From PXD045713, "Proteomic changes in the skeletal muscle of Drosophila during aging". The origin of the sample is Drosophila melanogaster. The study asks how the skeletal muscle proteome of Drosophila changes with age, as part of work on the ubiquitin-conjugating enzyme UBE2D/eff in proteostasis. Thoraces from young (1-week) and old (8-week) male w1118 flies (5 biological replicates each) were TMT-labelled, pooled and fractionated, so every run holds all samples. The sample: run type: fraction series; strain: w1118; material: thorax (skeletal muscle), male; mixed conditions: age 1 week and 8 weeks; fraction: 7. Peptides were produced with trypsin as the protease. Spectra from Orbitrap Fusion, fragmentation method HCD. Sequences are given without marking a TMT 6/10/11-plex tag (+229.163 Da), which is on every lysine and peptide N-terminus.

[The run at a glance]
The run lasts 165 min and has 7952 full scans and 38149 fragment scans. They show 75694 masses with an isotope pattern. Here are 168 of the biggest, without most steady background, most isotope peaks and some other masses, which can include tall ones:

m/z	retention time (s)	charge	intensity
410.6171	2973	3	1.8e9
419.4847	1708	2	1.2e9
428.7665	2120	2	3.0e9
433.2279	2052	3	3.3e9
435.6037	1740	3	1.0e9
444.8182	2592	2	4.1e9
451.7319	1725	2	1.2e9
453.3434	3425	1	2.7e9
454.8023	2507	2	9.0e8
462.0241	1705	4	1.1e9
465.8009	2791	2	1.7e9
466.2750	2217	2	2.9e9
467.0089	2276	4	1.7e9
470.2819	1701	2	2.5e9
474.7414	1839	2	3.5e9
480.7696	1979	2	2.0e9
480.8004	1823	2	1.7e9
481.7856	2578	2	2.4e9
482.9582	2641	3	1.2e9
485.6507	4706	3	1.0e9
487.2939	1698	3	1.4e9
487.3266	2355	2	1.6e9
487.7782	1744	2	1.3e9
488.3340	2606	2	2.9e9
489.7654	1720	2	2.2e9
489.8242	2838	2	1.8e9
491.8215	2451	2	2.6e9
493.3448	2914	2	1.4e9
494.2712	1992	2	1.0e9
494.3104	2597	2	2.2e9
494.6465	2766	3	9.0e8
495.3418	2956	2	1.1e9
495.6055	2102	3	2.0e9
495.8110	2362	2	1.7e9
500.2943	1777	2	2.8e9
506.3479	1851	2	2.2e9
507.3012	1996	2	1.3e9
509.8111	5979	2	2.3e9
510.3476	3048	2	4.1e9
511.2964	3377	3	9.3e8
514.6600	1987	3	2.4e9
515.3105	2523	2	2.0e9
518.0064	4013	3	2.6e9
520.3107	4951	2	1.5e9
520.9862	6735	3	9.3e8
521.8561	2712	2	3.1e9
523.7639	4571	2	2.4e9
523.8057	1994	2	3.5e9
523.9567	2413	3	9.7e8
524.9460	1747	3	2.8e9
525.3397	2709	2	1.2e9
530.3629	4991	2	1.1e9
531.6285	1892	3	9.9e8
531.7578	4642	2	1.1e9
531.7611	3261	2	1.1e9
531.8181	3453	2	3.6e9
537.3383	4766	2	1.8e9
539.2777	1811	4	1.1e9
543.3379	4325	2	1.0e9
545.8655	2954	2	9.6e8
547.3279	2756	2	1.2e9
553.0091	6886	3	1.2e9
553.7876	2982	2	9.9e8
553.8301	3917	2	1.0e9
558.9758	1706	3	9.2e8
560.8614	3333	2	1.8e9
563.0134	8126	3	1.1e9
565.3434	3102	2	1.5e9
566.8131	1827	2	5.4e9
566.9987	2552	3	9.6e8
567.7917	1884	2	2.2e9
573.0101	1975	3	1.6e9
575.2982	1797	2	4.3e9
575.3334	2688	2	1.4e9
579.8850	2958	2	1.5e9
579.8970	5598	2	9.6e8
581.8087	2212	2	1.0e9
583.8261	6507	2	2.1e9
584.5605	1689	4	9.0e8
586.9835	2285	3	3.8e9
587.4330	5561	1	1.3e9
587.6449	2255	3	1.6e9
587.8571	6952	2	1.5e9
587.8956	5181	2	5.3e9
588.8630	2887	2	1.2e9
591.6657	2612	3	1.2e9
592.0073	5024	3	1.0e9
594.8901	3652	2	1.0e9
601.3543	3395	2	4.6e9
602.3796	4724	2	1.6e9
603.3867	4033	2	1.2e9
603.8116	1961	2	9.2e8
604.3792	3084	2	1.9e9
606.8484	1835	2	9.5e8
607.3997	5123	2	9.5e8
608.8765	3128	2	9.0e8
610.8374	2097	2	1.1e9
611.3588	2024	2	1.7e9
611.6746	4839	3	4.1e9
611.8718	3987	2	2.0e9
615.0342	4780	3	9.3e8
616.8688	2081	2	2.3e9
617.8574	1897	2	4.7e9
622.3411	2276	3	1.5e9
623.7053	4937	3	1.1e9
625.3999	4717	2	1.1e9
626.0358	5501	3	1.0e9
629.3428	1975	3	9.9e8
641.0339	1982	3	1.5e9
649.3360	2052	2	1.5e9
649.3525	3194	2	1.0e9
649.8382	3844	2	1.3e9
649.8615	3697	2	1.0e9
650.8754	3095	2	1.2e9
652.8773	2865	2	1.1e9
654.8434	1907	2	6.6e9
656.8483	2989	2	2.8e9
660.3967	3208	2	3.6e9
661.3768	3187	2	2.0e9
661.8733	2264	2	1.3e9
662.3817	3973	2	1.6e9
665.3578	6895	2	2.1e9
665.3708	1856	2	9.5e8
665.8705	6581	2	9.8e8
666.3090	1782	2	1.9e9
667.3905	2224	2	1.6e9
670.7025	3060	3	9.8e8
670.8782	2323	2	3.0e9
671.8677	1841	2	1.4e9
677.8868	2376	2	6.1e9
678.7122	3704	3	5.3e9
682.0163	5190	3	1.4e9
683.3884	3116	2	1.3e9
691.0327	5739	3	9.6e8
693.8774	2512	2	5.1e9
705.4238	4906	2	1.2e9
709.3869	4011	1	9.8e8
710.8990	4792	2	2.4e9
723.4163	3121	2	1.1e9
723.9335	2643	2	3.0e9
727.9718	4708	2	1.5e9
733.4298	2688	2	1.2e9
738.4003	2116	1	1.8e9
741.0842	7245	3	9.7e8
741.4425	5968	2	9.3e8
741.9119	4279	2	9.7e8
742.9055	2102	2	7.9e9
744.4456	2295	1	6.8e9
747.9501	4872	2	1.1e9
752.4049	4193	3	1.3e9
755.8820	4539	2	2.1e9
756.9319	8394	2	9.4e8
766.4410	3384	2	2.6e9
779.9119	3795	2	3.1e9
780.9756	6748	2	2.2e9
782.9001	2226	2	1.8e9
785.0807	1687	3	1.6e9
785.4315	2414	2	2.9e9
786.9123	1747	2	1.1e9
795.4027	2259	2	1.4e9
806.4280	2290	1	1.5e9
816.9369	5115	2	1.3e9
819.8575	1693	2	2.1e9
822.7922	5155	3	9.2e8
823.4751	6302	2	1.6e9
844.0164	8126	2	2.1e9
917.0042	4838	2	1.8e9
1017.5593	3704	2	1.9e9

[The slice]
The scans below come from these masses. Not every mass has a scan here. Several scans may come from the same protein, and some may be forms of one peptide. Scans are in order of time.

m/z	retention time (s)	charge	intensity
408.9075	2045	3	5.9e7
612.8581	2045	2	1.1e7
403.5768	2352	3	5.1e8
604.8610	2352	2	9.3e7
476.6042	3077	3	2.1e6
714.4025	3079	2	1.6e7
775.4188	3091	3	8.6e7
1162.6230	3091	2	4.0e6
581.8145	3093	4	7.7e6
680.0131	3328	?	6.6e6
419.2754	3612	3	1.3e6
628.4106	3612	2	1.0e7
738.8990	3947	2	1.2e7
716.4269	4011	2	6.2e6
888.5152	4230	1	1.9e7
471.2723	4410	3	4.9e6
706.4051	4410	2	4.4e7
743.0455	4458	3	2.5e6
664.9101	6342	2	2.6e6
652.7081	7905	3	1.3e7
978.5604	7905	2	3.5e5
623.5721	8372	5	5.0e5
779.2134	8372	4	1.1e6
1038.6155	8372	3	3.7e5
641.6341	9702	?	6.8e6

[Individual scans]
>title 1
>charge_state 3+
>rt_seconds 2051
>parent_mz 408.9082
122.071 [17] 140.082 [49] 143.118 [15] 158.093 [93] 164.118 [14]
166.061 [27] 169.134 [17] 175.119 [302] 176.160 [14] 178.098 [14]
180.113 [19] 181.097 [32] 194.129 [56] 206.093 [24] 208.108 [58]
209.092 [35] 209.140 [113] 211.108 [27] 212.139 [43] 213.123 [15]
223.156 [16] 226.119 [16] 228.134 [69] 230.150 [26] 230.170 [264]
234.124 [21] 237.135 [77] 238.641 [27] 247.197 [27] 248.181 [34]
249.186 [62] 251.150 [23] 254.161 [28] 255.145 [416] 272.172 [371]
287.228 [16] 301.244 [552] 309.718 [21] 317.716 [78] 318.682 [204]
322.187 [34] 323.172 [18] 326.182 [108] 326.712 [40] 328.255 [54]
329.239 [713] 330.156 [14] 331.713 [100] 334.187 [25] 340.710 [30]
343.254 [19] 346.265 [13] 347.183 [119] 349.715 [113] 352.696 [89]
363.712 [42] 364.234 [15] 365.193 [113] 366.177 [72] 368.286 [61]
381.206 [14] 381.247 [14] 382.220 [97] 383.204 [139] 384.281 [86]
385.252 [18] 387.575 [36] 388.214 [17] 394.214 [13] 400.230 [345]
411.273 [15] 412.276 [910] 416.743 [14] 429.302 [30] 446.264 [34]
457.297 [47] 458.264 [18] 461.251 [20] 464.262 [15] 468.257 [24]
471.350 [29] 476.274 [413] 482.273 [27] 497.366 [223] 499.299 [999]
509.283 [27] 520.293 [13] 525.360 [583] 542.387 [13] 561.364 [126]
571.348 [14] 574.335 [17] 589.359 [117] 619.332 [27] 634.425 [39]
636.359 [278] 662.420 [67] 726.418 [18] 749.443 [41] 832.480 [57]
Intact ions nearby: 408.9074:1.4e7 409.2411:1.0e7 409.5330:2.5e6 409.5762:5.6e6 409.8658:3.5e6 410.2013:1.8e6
First choice: VM[Oxidation]IHVQPR [very strong, 99%]
From: Sorbitol dehydrogenase (Sord1, Q960H1)
Fragment matches:
175.119 y1
272.172 y2
400.230 y3
499.299 y4
636.359 y5
318.682 y5++
749.443 y6
329.239 b1
476.274 b2
589.359 b3
726.418 b4
363.712 b4++
158.093 y1-NH3
254.161 y2-H2O
255.145 y2-NH3
382.220 y3-H2O
383.204 y3-NH3
482.273 y4-NH3
619.332 y5-NH3
832.480 y7-CH4SO
412.276 b2-CH4SO
458.264 b2-H2O
525.360 b3-CH4SO
571.348 b3-H2O
662.420 b4-CH4SO
301.244 a1
561.364 a3
387.575 precursor-CH4SO+++
209.140 internal HV-CO
223.156 internal IH-CO
226.119 internal QP
228.134 internal VQ
237.135 internal HV
251.150 internal IH
365.193 internal HVQ
230.170 cleaved tag

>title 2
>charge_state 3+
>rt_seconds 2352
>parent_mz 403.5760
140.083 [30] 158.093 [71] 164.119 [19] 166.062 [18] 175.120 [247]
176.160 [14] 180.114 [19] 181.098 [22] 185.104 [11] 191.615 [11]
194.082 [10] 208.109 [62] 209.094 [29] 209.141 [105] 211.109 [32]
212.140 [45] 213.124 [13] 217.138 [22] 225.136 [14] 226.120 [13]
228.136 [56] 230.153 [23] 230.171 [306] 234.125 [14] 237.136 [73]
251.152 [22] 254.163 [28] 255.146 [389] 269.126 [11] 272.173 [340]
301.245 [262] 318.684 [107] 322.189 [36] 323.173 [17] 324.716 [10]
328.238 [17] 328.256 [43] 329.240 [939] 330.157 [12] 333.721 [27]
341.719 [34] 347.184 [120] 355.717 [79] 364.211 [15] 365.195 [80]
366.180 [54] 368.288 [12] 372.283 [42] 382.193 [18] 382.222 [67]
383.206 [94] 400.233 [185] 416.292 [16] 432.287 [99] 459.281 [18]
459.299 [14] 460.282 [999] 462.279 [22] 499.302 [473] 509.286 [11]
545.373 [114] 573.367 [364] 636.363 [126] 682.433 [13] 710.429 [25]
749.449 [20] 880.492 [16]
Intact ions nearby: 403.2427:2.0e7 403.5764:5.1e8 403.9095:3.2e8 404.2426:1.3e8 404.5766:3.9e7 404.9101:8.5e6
Relative to scan 1, the neutral mass is about 16.00 Da lighter. Recurring here: scan 1's b1, y1, y2, y3, y4, y5, y5++ and y6. Moved by the same mass, divided by the ion's charge: scan 1's b2 to 460.282, b3 to 573.367, b4 to 710.429, b4++ to 355.717.
First choice: VMIHVQPR [very strong, 99%]
From: Sorbitol dehydrogenase (Sord1, Q960H1)
Fragment matches:
175.120 y1
272.173 y2
400.233 y3
499.302 y4
636.363 y5
318.684 y5++
749.449 y6
880.492 y7
329.240 b1
460.282 b2
573.367 b3
710.429 b4
355.717 b4++
158.093 y1-NH3
254.163 y2-H2O
255.146 y2-NH3
382.222 y3-H2O
383.206 y3-NH3
301.245 a1
432.287 a2
545.373 a3
682.433 a4
209.141 internal HV-CO
226.120 internal QP
228.136 internal VQ
237.136 internal HV
251.152 internal IH
365.195 internal HVQ
382.193 internal MIH
230.171 cleaved tag

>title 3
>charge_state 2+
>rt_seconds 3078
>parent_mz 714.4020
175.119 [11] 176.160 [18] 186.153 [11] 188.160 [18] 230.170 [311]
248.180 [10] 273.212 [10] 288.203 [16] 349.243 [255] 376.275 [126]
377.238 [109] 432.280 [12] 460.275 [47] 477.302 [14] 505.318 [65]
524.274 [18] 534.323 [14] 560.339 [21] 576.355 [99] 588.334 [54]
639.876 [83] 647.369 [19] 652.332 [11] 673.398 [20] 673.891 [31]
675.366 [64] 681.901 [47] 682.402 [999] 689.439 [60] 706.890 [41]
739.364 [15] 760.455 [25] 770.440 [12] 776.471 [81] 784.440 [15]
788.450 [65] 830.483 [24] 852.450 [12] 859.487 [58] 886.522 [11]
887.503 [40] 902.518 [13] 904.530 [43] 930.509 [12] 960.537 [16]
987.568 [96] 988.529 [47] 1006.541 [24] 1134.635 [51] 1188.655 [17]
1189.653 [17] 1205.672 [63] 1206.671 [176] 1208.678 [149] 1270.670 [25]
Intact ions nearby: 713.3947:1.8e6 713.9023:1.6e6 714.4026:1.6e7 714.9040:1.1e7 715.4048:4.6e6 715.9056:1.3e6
First choice: FM[Oxidation]QSLAEK [very strong, 99%]
From: Glycogen debranching enzyme (CG9485-RB, C7LAB1)
Fragment matches:
376.275 y1
505.318 y2
576.355 y3
689.439 y4
776.471 y5
904.530 y6
377.238 b1
524.274 b2
652.332 b3
739.364 b4
852.450 b5
886.522 y6-H2O
887.503 y6-NH3
987.568 y7-CH4SO
460.275 b2-CH4SO
588.334 b3-CH4SO
675.366 b4-CH4SO
788.450 b5-CH4SO
859.487 b6-CH4SO
988.529 b7-CH4SO
349.243 a1
682.402 precursor-CH4SO++
230.170 cleaved tag

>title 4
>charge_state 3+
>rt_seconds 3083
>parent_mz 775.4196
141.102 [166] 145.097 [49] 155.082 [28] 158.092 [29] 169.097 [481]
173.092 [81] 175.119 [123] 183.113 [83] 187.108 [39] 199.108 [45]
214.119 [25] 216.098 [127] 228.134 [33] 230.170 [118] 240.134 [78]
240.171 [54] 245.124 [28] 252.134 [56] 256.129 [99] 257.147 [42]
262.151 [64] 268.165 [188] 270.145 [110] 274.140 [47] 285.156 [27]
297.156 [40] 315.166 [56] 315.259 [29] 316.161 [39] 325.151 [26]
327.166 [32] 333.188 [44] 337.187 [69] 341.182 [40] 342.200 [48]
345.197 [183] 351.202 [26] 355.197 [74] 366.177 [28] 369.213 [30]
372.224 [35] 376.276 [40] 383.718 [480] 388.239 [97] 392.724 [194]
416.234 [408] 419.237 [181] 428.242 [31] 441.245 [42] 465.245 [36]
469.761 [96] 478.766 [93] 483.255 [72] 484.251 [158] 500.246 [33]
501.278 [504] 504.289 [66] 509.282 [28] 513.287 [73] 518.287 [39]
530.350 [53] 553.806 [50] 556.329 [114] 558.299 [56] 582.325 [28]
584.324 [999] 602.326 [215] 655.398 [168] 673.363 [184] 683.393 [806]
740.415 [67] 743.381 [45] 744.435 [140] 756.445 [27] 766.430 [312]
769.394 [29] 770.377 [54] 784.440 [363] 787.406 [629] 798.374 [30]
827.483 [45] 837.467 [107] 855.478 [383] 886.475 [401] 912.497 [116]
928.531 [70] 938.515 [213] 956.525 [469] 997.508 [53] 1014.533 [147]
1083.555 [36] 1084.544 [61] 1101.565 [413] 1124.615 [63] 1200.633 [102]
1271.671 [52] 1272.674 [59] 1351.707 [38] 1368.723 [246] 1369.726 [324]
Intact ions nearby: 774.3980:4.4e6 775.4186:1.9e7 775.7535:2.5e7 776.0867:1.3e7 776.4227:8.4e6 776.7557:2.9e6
First choice: DAPAVTATPAVSQVNATPAASR [very strong, 99%]
From: Probable isocitrate dehydrogenase [NAD] subunit alpha, mitochondrial (Idh3a, Q9VWH4)
Fragment matches:
175.119 y1
262.151 y2
333.188 y3
501.278 y5
602.326 y6
673.363 y7
337.187 y7++
787.406 y8
886.475 y9
1014.533 y10
1101.565 y11
1200.633 y12
1271.671 y13
1368.723 y14
345.197 b1
416.234 b2
513.287 b3
584.324 b4
683.393 b5
784.440 b6
855.478 b7
956.525 b8
1124.615 b10
158.092 y1-NH3
245.124 y2-NH3
316.161 y3-NH3
484.251 y5-NH3
769.394 y8-H2O
770.377 y8-NH3
997.508 y10-NH3
1083.555 y11-H2O
1084.544 y11-NH3
1351.707 y14-NH3
766.430 b6-H2O
837.467 b7-H2O
938.515 b8-H2O
388.239 a2
556.329 a4
655.398 a5
756.445 a6
827.483 a7
928.531 a8
141.102 internal AP-CO
145.097 internal TA-CO
155.082 internal TA-H2O
169.097 internal AP
173.092 internal TA
187.108 internal VS
199.108 internal TP
214.119 internal VN
216.098 internal SQ
228.134 internal QV
240.134 internal APA
252.134 internal ATP-H2O
256.129 internal TAT-H2O
268.165 internal PAV
270.145 internal ATP
274.140 internal TAT
285.156 internal VNA
297.156 internal VSQ-H2O
315.166 internal VSQ
327.166 internal PAAS
341.182 internal ATPA
355.197 internal PAVS
369.213 internal PAVT
483.255 internal PAVSQ
582.325 internal PAVSQV
230.170 cleaved tag
1272.674 y13 isotope
1369.726 y14 isotope

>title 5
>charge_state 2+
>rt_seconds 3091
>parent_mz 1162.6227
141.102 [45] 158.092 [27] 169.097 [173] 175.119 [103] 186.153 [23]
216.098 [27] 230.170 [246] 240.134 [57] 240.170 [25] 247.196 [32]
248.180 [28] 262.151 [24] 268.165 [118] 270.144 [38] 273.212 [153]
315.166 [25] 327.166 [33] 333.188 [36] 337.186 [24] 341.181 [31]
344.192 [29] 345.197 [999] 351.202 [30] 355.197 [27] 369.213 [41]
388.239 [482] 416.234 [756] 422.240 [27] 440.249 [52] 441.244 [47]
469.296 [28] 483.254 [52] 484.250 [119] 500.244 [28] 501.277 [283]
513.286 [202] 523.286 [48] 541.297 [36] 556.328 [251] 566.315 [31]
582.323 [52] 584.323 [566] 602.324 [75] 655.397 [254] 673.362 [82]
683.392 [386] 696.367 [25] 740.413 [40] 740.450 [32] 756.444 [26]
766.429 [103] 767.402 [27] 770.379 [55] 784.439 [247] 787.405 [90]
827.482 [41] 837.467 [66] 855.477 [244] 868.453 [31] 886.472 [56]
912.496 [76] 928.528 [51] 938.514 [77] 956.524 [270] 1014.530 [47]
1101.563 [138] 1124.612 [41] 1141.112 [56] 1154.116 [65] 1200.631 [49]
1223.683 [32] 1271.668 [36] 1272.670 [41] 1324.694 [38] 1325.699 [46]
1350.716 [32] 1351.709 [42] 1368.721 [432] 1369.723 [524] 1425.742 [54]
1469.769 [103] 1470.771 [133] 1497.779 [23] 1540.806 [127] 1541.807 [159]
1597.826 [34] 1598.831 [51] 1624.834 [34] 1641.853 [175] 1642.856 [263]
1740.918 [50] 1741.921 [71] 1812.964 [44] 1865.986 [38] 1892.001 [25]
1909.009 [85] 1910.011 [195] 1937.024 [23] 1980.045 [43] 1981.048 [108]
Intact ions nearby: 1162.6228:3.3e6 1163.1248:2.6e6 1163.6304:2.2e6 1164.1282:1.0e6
The same neutral mass as scan 4, in a different charge state and at about the same time. The peaks in common include scan 4's y7, y8, y9, y10, y11, y12, y13 and y14.
First choice: DAPAVTATPAVSQVNATPAASR [very strong, 99%]
From: Probable isocitrate dehydrogenase [NAD] subunit alpha, mitochondrial (Idh3a, Q9VWH4)
Fragment matches:
175.119 y1
262.151 y2
333.188 y3
501.277 y5
602.324 y6
673.362 y7
787.405 y8
886.472 y9
1014.530 y10
1101.563 y11
1200.631 y12
1271.668 y13
1368.721 y14
1469.769 y15
1540.806 y16
1641.853 y17
1740.918 y18
1909.009 y20
1980.045 y21
345.197 b1
416.234 b2
513.286 b3
584.323 b4
683.392 b5
784.439 b6
855.477 b7
956.524 b8
1124.612 b10
1223.683 b11
158.092 y1-NH3
484.250 y5-NH3
770.379 y8-NH3
1350.716 y14-H2O
1624.834 y17-NH3
1892.001 y20-NH3
566.315 b4-H2O
766.429 b6-H2O
837.467 b7-H2O
938.514 b8-H2O
388.239 a2
556.328 a4
655.397 a5
756.444 a6
827.482 a7
928.528 a8
1154.116 precursor-NH3++
141.102 internal AP-CO
169.097 internal AP
216.098 internal SQ
240.134 internal APA
268.165 internal PAV
270.144 internal ATP
315.166 internal VSQ
327.166 internal PAAS
341.181 internal ATPA
355.197 internal PAVS
369.213 internal PAVT
440.249 internal PAVTA
483.254 internal PAVSQ
541.297 internal PAVTAT
582.323 internal PAVSQV
230.170 cleaved tag
1272.670 y13 isotope
1351.709 y14-H2O isotope
1369.723 y14 isotope
1470.771 y15 isotope
1541.807 y16 isotope
1642.856 y17 isotope
1741.921 y18 isotope

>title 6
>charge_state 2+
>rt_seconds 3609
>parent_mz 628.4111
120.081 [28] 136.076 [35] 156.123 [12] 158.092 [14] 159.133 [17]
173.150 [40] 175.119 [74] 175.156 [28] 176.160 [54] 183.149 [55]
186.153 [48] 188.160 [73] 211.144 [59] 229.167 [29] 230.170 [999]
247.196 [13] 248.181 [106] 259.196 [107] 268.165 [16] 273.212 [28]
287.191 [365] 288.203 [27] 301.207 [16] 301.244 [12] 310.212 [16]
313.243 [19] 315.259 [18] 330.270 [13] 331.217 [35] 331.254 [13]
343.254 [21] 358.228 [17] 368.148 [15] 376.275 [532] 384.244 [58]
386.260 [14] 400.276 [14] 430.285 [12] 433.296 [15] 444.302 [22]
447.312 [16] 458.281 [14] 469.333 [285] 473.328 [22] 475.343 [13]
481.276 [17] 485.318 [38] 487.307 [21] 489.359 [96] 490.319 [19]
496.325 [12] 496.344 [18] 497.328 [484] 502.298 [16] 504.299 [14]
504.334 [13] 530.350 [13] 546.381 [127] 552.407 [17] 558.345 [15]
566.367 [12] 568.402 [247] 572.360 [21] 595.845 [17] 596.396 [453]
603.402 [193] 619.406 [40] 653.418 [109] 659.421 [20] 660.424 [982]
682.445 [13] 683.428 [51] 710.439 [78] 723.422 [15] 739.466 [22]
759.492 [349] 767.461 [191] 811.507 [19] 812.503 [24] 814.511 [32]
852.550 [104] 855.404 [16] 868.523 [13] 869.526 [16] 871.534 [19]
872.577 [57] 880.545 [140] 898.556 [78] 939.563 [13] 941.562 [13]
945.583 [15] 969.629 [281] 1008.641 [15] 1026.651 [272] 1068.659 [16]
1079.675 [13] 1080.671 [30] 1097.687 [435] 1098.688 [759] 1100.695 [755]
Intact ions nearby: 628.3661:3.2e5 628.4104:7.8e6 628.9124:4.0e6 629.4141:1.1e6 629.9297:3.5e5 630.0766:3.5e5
First choice: GPLVGGGIK [very strong, 99%]
From: Translation machinery-associated protein 7 homolog (CG13364, Q9XZS3)
Fragment matches:
376.275 y1
489.359 y2
546.381 y3
603.402 y4
660.424 y5
759.492 y6
872.577 y7
969.629 y8
485.318 y8++
287.191 b1
384.244 b2
497.328 b3
596.396 b4
653.418 b5
710.439 b6
767.461 b7
880.545 b8
259.196 a1
469.333 a3
568.402 a4
682.445 a6
739.466 a7
852.550 a8
619.406 precursor-H2O++
183.149 internal PL-CO
211.144 internal PL
310.212 internal PLV
481.276 internal PLVGGG
230.170 cleaved tag

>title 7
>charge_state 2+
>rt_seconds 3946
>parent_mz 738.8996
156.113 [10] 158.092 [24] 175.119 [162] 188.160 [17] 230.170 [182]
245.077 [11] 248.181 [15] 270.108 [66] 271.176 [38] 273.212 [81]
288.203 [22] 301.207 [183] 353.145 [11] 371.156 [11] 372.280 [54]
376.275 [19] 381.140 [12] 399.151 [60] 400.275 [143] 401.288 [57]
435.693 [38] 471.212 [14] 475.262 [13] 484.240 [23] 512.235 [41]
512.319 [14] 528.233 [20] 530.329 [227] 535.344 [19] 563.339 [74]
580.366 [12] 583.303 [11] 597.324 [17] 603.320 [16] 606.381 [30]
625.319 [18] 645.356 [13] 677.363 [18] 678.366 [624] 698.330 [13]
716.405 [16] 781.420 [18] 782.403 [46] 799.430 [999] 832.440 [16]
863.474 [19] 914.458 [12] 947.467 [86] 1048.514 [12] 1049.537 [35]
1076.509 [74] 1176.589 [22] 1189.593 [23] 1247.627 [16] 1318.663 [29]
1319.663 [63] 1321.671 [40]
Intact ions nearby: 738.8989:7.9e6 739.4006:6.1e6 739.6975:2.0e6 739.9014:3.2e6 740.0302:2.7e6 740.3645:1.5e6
First choice: AVYDPGDELLR [very strong, 99%]
From: HL01609p (Dmel\CG7191, Q9VLX6)
Fragment matches:
175.119 y1
288.203 y2
401.288 y3
530.329 y4
645.356 y5
799.430 y7
914.458 y8
1176.589 y10
301.207 b1
400.275 b2
563.339 b3
678.366 b4
832.440 b6
947.467 b7
1076.509 b8
1189.593 b9
158.092 y1-NH3
271.176 y2-NH3
512.319 y4-H2O
781.420 y7-H2O
782.403 y7-NH3
273.212 a1
372.280 a2
535.344 a3
1048.514 a8
245.077 internal DE
270.108 internal DPG
399.151 internal PGDE
512.235 internal PGDEL
625.319 internal PGDELL
230.170 cleaved tag
Further peaks fit a co-eluting peptide: THDDDGANLGEFLQAGATR (3+), giving y5 475.262, b3 583.303, y6 603.320, b4 698.330, y7 716.405, y8 863.474, y10 1049.537

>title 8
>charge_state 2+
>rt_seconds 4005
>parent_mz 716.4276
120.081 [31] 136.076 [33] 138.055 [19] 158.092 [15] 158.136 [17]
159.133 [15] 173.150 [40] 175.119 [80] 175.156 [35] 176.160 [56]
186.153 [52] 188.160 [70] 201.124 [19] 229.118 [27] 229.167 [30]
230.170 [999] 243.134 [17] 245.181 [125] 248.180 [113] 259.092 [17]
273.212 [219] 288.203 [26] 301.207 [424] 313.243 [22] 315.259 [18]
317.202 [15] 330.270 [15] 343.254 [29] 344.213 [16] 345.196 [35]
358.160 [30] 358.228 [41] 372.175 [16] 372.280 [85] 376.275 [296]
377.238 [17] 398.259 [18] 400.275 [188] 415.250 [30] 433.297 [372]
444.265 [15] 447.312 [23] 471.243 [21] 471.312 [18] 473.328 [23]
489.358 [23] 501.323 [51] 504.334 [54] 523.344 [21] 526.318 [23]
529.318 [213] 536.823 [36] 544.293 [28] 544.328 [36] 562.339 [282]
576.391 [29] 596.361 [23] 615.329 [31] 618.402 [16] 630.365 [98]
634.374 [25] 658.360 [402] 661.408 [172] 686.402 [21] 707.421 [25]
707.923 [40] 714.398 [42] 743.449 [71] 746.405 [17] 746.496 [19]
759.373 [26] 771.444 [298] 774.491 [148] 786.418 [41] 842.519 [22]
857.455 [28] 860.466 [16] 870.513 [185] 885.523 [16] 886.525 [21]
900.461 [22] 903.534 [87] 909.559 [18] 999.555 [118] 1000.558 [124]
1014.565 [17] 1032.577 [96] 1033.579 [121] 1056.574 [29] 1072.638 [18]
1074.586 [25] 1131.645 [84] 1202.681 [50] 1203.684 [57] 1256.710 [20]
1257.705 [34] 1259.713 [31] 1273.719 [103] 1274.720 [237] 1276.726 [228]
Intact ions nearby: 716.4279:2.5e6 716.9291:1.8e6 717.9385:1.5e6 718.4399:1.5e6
First choice: AVEELVEGK [very strong, 99%]
From: Uncharacterized protein, isoform G (Dmel\CG9813, A0A0B4KFY8)
Fragment matches:
376.275 y1
433.297 y2
562.339 y3
661.408 y4
774.491 y5
903.534 y6
1032.577 y7
1131.645 y8
301.207 b1
400.275 b2
529.318 b3
658.360 b4
771.444 b5
870.513 b6
999.555 b7
1056.574 b8
544.328 y3-H2O
885.523 y6-H2O
1014.565 y7-H2O
273.212 a1
372.280 a2
501.323 a3
630.365 a4
743.449 a5
842.519 a6
707.421 precursor-H2O++
201.124 internal VE-CO
229.118 internal VE
243.134 internal EL
259.092 internal EE
358.160 internal VEE
372.175 internal EEL
471.243 internal VEEL
230.170 cleaved tag
707.923 precursor-H2O++ isotope
1000.558 b7 isotope
1033.579 y7 isotope

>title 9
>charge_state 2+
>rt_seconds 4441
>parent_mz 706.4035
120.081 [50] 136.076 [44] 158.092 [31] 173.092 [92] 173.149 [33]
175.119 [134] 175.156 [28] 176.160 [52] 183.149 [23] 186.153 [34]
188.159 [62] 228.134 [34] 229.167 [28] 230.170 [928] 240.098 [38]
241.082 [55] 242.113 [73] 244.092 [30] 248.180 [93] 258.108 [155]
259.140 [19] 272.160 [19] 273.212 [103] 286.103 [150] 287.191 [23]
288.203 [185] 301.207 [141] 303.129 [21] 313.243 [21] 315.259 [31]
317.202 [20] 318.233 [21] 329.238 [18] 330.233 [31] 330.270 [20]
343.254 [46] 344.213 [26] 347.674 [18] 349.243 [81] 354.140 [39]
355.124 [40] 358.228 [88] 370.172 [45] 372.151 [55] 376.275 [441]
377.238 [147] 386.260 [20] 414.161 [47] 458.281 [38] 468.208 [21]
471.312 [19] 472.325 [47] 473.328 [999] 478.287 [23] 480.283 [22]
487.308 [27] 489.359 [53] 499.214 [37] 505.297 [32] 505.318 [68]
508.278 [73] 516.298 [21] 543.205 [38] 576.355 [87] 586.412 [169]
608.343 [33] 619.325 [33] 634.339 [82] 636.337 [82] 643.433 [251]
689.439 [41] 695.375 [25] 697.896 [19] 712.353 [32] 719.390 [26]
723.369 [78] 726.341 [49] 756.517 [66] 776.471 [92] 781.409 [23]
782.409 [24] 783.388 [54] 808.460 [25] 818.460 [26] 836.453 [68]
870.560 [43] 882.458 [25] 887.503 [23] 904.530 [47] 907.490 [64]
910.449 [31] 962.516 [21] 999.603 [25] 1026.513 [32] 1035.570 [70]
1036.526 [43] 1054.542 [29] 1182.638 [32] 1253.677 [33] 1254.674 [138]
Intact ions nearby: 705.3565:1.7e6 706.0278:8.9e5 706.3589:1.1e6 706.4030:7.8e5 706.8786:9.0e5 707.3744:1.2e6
Relative to scan 3, the neutral mass is about 16.00 Da lighter. Shared peaks include that scan's b1, y1, y2, y3, y4, y5 and y6. Moved by the same mass: scan 3's b2 to 508.278, b3 to 636.337, b4 to 723.369, b5 to 836.453.
First choice: FMQSLAEK [very strong, 99%]
From: Glycogen debranching enzyme (CG9485-RB, C7LAB1)
Fragment matches:
376.275 y1
505.318 y2
576.355 y3
689.439 y4
776.471 y5
904.530 y6
1035.570 y7
377.238 b1
508.278 b2
636.337 b3
723.369 b4
836.453 b5
907.490 b6
1036.526 b7
487.308 y2-H2O
887.503 y6-NH3
349.243 a1
480.283 a2
608.343 a3
695.375 a4
808.460 a5
697.896 precursor-NH3++
272.160 internal SLA
120.081 imm. F
230.170 cleaved tag

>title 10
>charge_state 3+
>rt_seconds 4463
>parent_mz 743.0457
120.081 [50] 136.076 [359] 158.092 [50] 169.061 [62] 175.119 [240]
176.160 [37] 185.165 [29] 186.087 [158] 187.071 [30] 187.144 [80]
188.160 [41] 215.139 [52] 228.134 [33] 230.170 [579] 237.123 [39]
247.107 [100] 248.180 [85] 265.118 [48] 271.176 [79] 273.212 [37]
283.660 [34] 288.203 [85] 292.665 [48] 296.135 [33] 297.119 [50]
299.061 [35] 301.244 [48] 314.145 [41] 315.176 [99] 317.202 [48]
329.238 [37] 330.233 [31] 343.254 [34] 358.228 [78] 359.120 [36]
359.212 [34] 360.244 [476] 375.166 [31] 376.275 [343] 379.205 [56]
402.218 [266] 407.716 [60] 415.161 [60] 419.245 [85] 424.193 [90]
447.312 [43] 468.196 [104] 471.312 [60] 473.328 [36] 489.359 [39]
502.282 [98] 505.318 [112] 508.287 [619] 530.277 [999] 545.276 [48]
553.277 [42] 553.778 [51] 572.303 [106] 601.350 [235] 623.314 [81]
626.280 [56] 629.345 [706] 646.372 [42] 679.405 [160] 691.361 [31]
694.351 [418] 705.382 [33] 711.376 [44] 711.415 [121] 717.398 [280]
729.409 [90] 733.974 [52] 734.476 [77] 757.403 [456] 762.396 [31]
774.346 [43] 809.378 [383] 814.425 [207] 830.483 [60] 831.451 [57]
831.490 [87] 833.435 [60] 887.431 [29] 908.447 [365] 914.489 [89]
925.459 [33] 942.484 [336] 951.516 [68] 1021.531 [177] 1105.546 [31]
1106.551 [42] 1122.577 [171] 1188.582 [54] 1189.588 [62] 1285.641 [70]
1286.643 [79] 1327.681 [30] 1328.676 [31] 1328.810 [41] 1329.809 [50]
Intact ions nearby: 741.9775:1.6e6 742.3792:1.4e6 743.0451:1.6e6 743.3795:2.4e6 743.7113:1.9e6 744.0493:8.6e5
First choice: GDQVQGQYTLVDADGYLR [very strong, 99%]
From: MIP30002p (Cpr30F-RA, F2FBB9)
Fragment matches:
175.119 y1
288.203 y2
508.287 y4
623.314 y5
694.351 y6
809.378 y7
908.447 y8
1021.531 y9
1122.577 y10
1285.641 y11
402.218 b2
530.277 b3
629.345 b4
757.403 b5
814.425 b6
942.484 b7
1105.546 b8
158.092 y1-NH3
271.176 y2-NH3
553.277 y10-NH3++
925.459 b7-NH3
1188.582 b9-H2O
502.282 a3
601.350 a4
729.409 a5
914.489 a7
186.087 internal QG
187.071 internal DA
187.144 internal TL-CO
215.139 internal TL
228.134 internal QV
237.123 internal YT-CO
247.107 internal YT-H2O
265.118 internal YT
314.145 internal QGQ
359.120 internal DADG
136.076 imm. Y
230.170 cleaved tag
553.778 y10-NH3++ isotope
1106.551 b8 isotope
1189.588 b9-H2O isotope
1286.643 y11 isotope

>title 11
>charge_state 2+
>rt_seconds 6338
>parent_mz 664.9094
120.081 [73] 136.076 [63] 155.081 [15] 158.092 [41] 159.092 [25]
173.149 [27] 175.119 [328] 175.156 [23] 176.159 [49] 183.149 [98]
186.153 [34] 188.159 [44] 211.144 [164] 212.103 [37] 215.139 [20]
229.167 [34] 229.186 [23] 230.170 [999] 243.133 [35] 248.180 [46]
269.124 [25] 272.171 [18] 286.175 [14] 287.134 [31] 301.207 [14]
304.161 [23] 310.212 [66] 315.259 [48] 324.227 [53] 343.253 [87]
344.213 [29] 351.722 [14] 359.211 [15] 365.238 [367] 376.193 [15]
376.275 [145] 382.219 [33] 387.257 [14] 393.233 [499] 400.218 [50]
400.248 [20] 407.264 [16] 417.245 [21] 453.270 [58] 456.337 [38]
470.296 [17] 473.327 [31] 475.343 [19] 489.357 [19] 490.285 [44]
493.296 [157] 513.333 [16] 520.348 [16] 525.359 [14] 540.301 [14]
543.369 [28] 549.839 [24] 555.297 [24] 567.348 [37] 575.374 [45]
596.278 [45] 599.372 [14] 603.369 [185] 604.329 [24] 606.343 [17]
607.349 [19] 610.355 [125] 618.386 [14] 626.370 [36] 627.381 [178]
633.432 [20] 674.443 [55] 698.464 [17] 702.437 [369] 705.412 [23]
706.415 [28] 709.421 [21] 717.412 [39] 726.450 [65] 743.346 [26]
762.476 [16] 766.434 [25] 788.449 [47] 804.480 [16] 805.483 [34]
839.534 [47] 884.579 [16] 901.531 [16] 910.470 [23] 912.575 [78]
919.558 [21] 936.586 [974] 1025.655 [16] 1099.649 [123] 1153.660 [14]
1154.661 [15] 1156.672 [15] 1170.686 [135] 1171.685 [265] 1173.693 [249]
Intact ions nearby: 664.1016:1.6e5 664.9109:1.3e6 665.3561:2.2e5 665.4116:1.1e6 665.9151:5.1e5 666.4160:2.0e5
First choice: YPIVPLLER [very strong, 99%]
From: Probable cytochrome P450 6v1 (Cyp6v1, Q9VRB3)
Fragment matches:
175.119 y1
304.161 y2
417.245 y3
627.381 y5
726.450 y6
839.534 y7
936.586 y8
393.233 b1
490.285 b2
603.369 b3
702.437 b4
912.575 b6
1025.655 b7
158.092 y1-NH3
287.134 y2-NH3
400.218 y3-NH3
610.355 y5-NH3
709.421 y6-NH3
919.558 y8-NH3
365.238 a1
575.374 a3
674.443 a4
884.579 a6
183.149 internal PI-CO
211.144 internal PI
215.139 internal LE-CO
243.133 internal LE
310.212 internal PIV
324.227 internal PLL
407.264 internal PIVP
453.270 internal PLLE
520.348 internal PIVPL
633.432 internal PIVPLL
136.076 imm. Y
230.170 cleaved tag

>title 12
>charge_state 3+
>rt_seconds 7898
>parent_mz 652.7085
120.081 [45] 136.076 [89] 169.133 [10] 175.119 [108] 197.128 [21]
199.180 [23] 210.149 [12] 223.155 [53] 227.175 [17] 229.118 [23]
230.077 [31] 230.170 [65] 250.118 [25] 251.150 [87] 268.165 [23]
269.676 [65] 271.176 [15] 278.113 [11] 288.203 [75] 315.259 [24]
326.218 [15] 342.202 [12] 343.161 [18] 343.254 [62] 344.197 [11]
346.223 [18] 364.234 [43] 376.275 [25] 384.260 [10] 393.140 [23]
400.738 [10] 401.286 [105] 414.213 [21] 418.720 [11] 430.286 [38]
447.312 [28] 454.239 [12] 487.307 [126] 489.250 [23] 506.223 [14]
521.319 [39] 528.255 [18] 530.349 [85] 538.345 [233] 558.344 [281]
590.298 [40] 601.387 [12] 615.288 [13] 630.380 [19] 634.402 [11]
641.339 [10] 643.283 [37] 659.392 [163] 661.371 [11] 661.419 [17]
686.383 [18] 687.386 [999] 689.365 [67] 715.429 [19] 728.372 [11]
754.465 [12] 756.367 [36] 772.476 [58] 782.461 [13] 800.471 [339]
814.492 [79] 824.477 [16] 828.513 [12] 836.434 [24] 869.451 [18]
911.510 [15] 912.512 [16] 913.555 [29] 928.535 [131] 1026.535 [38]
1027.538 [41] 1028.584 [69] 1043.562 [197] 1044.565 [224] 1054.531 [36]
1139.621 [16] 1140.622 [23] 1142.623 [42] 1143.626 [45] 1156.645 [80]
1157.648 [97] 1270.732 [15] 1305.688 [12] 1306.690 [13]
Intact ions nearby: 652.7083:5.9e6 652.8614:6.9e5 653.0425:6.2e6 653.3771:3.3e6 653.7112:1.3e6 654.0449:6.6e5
First choice: LSGAEIIDNYLHILR [very strong, 99%]
From: RH51491p (CG9511, Q6NR65)
Fragment matches:
175.119 y1
288.203 y2
401.286 y3
538.345 y4
269.676 y4++
326.218 y5++
814.492 y6
928.535 y7
1043.562 y8
1156.645 y9
343.254 b1
430.286 b2
487.307 b3
558.344 b4
687.386 b5
800.471 b6
913.555 b7
1028.584 b8
1142.623 b9
1305.688 b10
271.176 y2-NH3
384.260 y3-NH3
521.319 y4-NH3
634.402 y5-NH3
911.510 y7-NH3
1026.535 y8-NH3
1139.621 y9-NH3
782.461 b6-H2O
315.259 a1
530.349 a4
659.392 a5
772.476 a6
199.180 internal II-CO
223.155 internal LH-CO
227.175 internal II
229.118 internal ID
230.077 internal DN
250.118 internal NY-CO
251.150 internal LH
278.113 internal NY
342.202 internal IID
343.161 internal IDN
364.234 internal LHI
393.140 internal DNY
414.213 internal YLH
506.223 internal IDNY
528.255 internal NYLH
136.076 imm. Y
230.170 cleaved tag
912.512 y7-NH3 isotope
1027.538 y8-NH3 isotope
1044.565 y8 isotope
1143.626 b9 isotope
1157.648 y9 isotope
1306.690 b10 isotope

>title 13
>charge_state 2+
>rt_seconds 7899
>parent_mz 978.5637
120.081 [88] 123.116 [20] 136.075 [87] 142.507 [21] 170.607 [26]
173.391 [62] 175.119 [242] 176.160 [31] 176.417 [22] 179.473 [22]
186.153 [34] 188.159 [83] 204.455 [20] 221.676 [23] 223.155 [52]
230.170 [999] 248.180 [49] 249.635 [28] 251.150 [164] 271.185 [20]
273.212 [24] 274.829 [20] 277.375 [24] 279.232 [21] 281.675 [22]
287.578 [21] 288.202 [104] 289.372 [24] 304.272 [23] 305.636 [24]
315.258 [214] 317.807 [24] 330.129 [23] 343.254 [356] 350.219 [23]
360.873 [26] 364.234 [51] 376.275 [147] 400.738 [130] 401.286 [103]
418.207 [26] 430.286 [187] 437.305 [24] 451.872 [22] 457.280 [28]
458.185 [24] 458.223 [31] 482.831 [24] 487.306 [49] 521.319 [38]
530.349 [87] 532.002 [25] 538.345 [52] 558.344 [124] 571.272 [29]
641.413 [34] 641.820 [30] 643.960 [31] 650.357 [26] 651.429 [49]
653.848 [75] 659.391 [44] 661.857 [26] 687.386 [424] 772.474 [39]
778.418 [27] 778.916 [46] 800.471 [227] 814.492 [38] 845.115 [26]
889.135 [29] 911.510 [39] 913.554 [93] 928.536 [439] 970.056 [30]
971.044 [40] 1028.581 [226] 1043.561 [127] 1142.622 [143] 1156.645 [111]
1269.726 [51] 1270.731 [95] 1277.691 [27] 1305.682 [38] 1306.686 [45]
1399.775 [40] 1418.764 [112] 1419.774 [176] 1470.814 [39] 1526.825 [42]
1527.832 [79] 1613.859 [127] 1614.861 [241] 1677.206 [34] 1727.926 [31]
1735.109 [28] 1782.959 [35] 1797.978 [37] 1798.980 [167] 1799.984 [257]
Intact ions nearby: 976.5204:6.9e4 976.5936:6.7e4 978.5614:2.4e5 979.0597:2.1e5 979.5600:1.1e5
The same neutral mass as scan 12, in a different charge state and at about the same time. Recurring here: that scan's y1, y2, y3, y4, y6, y7, y8 and y9.
First choice: LSGAEIIDNYLHILR [very strong, 99%]
From: RH51491p (CG9511, Q6NR65)
Fragment matches:
175.119 y1
288.202 y2
401.286 y3
538.345 y4
651.429 y5
814.492 y6
928.536 y7
1043.561 y8
1156.645 y9
1269.726 y10
1526.825 y13
1613.859 y14
343.254 b1
430.286 b2
487.306 b3
558.344 b4
687.386 b5
800.471 b6
913.554 b7
1028.581 b8
1142.622 b9
1305.682 b10
1418.764 b11
778.418 b12++
521.319 y4-NH3
911.510 y7-NH3
315.258 a1
530.349 a4
659.391 a5
772.474 a6
1277.691 a10
223.155 internal LH-CO
251.150 internal LH
364.234 internal LHI
136.075 imm. Y
230.170 cleaved tag
778.916 b12++ isotope
1306.686 b10 isotope
1419.774 b11 isotope
1614.861 y14 isotope

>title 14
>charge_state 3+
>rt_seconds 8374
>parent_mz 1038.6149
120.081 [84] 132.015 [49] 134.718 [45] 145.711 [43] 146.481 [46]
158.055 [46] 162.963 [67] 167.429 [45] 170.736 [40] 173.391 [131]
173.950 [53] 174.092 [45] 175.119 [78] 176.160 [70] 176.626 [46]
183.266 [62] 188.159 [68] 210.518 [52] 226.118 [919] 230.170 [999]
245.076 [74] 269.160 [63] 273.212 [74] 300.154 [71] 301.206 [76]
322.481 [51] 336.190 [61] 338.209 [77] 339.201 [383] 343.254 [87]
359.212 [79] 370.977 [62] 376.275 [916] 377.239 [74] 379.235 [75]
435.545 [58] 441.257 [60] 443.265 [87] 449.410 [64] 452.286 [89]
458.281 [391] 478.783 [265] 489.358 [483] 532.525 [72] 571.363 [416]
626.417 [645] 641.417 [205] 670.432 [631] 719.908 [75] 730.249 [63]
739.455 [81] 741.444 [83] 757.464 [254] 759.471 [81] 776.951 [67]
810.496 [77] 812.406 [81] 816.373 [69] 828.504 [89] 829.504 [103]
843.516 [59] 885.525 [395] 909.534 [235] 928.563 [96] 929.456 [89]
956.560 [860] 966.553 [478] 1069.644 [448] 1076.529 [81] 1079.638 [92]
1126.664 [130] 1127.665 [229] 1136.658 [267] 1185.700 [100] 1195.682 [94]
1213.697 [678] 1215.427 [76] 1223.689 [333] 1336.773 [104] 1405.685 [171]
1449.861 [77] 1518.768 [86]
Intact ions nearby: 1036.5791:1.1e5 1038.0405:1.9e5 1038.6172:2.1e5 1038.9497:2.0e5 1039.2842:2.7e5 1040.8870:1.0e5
First choice: EVIVSAGAIGSPQILLLSGIGPADHLK [very strong, 99%]
From: GH11762p (Dmel\CG9512, Q9VY05)
Fragment matches:
376.275 y1
489.358 y2
626.417 y3
741.444 y4
909.534 y6
966.553 y7
1079.638 y8
1136.658 y9
1223.689 y10
1336.773 y11
1449.861 y12
359.212 b1
458.281 b2
571.363 b3
670.432 b4
757.464 b5
828.504 b6
885.525 b7
956.560 b8
1069.644 b9
1126.664 b10
1213.697 b11
829.504 y14-H2O++
739.455 b5-H2O
810.496 b6-H2O
1195.682 b11-H2O
928.563 a8
1185.700 a11
226.118 internal PQ
339.201 internal PQI
452.286 internal PQIL
230.170 cleaved tag

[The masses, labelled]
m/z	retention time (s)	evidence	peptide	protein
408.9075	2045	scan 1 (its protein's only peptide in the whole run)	VM[Oxidation]IHVQPR	Sord1 (rests on one peptide)
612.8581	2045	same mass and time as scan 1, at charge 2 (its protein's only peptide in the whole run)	VM[Oxidation]IHVQPR	Sord1 (rests on one peptide)
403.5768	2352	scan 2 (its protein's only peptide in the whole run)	VMIHVQPR	Sord1 (rests on one peptide)
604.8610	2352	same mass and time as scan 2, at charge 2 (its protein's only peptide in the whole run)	VMIHVQPR	Sord1 (rests on one peptide)
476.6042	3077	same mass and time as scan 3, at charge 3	FM[Oxidation]QSLAEK	Glycogen debranching enzyme (C7LAB1)
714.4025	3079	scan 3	FM[Oxidation]QSLAEK	Glycogen debranching enzyme (C7LAB1)
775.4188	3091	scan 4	DAPAVTATPAVSQVNATPAASR	Idh3a
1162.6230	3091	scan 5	DAPAVTATPAVSQVNATPAASR	Idh3a
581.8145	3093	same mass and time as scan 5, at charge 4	DAPAVTATPAVSQVNATPAASR	Idh3a
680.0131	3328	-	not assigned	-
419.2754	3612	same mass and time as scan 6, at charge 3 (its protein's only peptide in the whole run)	GPLVGGGIK	CG13364 (rests on one peptide)
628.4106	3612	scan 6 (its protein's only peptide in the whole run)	GPLVGGGIK	CG13364 (rests on one peptide)
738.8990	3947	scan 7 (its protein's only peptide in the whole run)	AVYDPGDELLR	HL01609p (Q9VLX6) (rests on one peptide)
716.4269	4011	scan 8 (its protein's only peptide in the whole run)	AVEELVEGK	Uncharacterized protein, isoform G (A0A0B4KFY8) (rests on one peptide)
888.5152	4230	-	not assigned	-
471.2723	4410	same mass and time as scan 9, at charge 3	FMQSLAEK	Glycogen debranching enzyme (C7LAB1)
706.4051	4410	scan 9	FMQSLAEK	Glycogen debranching enzyme (C7LAB1)
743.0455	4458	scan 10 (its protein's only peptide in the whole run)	GDQVQGQYTLVDADGYLR	Cpr30F-RA (rests on one peptide)
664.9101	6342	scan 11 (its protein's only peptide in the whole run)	YPIVPLLER	Cyp6v1 (rests on one peptide)
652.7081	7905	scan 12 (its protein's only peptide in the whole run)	LSGAEIIDNYLHILR	RH51491p (Q6NR65) (rests on one peptide)
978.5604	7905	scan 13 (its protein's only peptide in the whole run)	LSGAEIIDNYLHILR	RH51491p (Q6NR65) (rests on one peptide)
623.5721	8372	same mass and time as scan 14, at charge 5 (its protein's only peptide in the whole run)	EVIVSAGAIGSPQILLLSGIGPADHLK	GH11762p (Q9VY05) (rests on one peptide)
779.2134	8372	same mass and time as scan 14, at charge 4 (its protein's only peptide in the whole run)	EVIVSAGAIGSPQILLLSGIGPADHLK	GH11762p (Q9VY05) (rests on one peptide)
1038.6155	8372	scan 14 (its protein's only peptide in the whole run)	EVIVSAGAIGSPQILLLSGIGPADHLK	GH11762p (Q9VY05) (rests on one peptide)
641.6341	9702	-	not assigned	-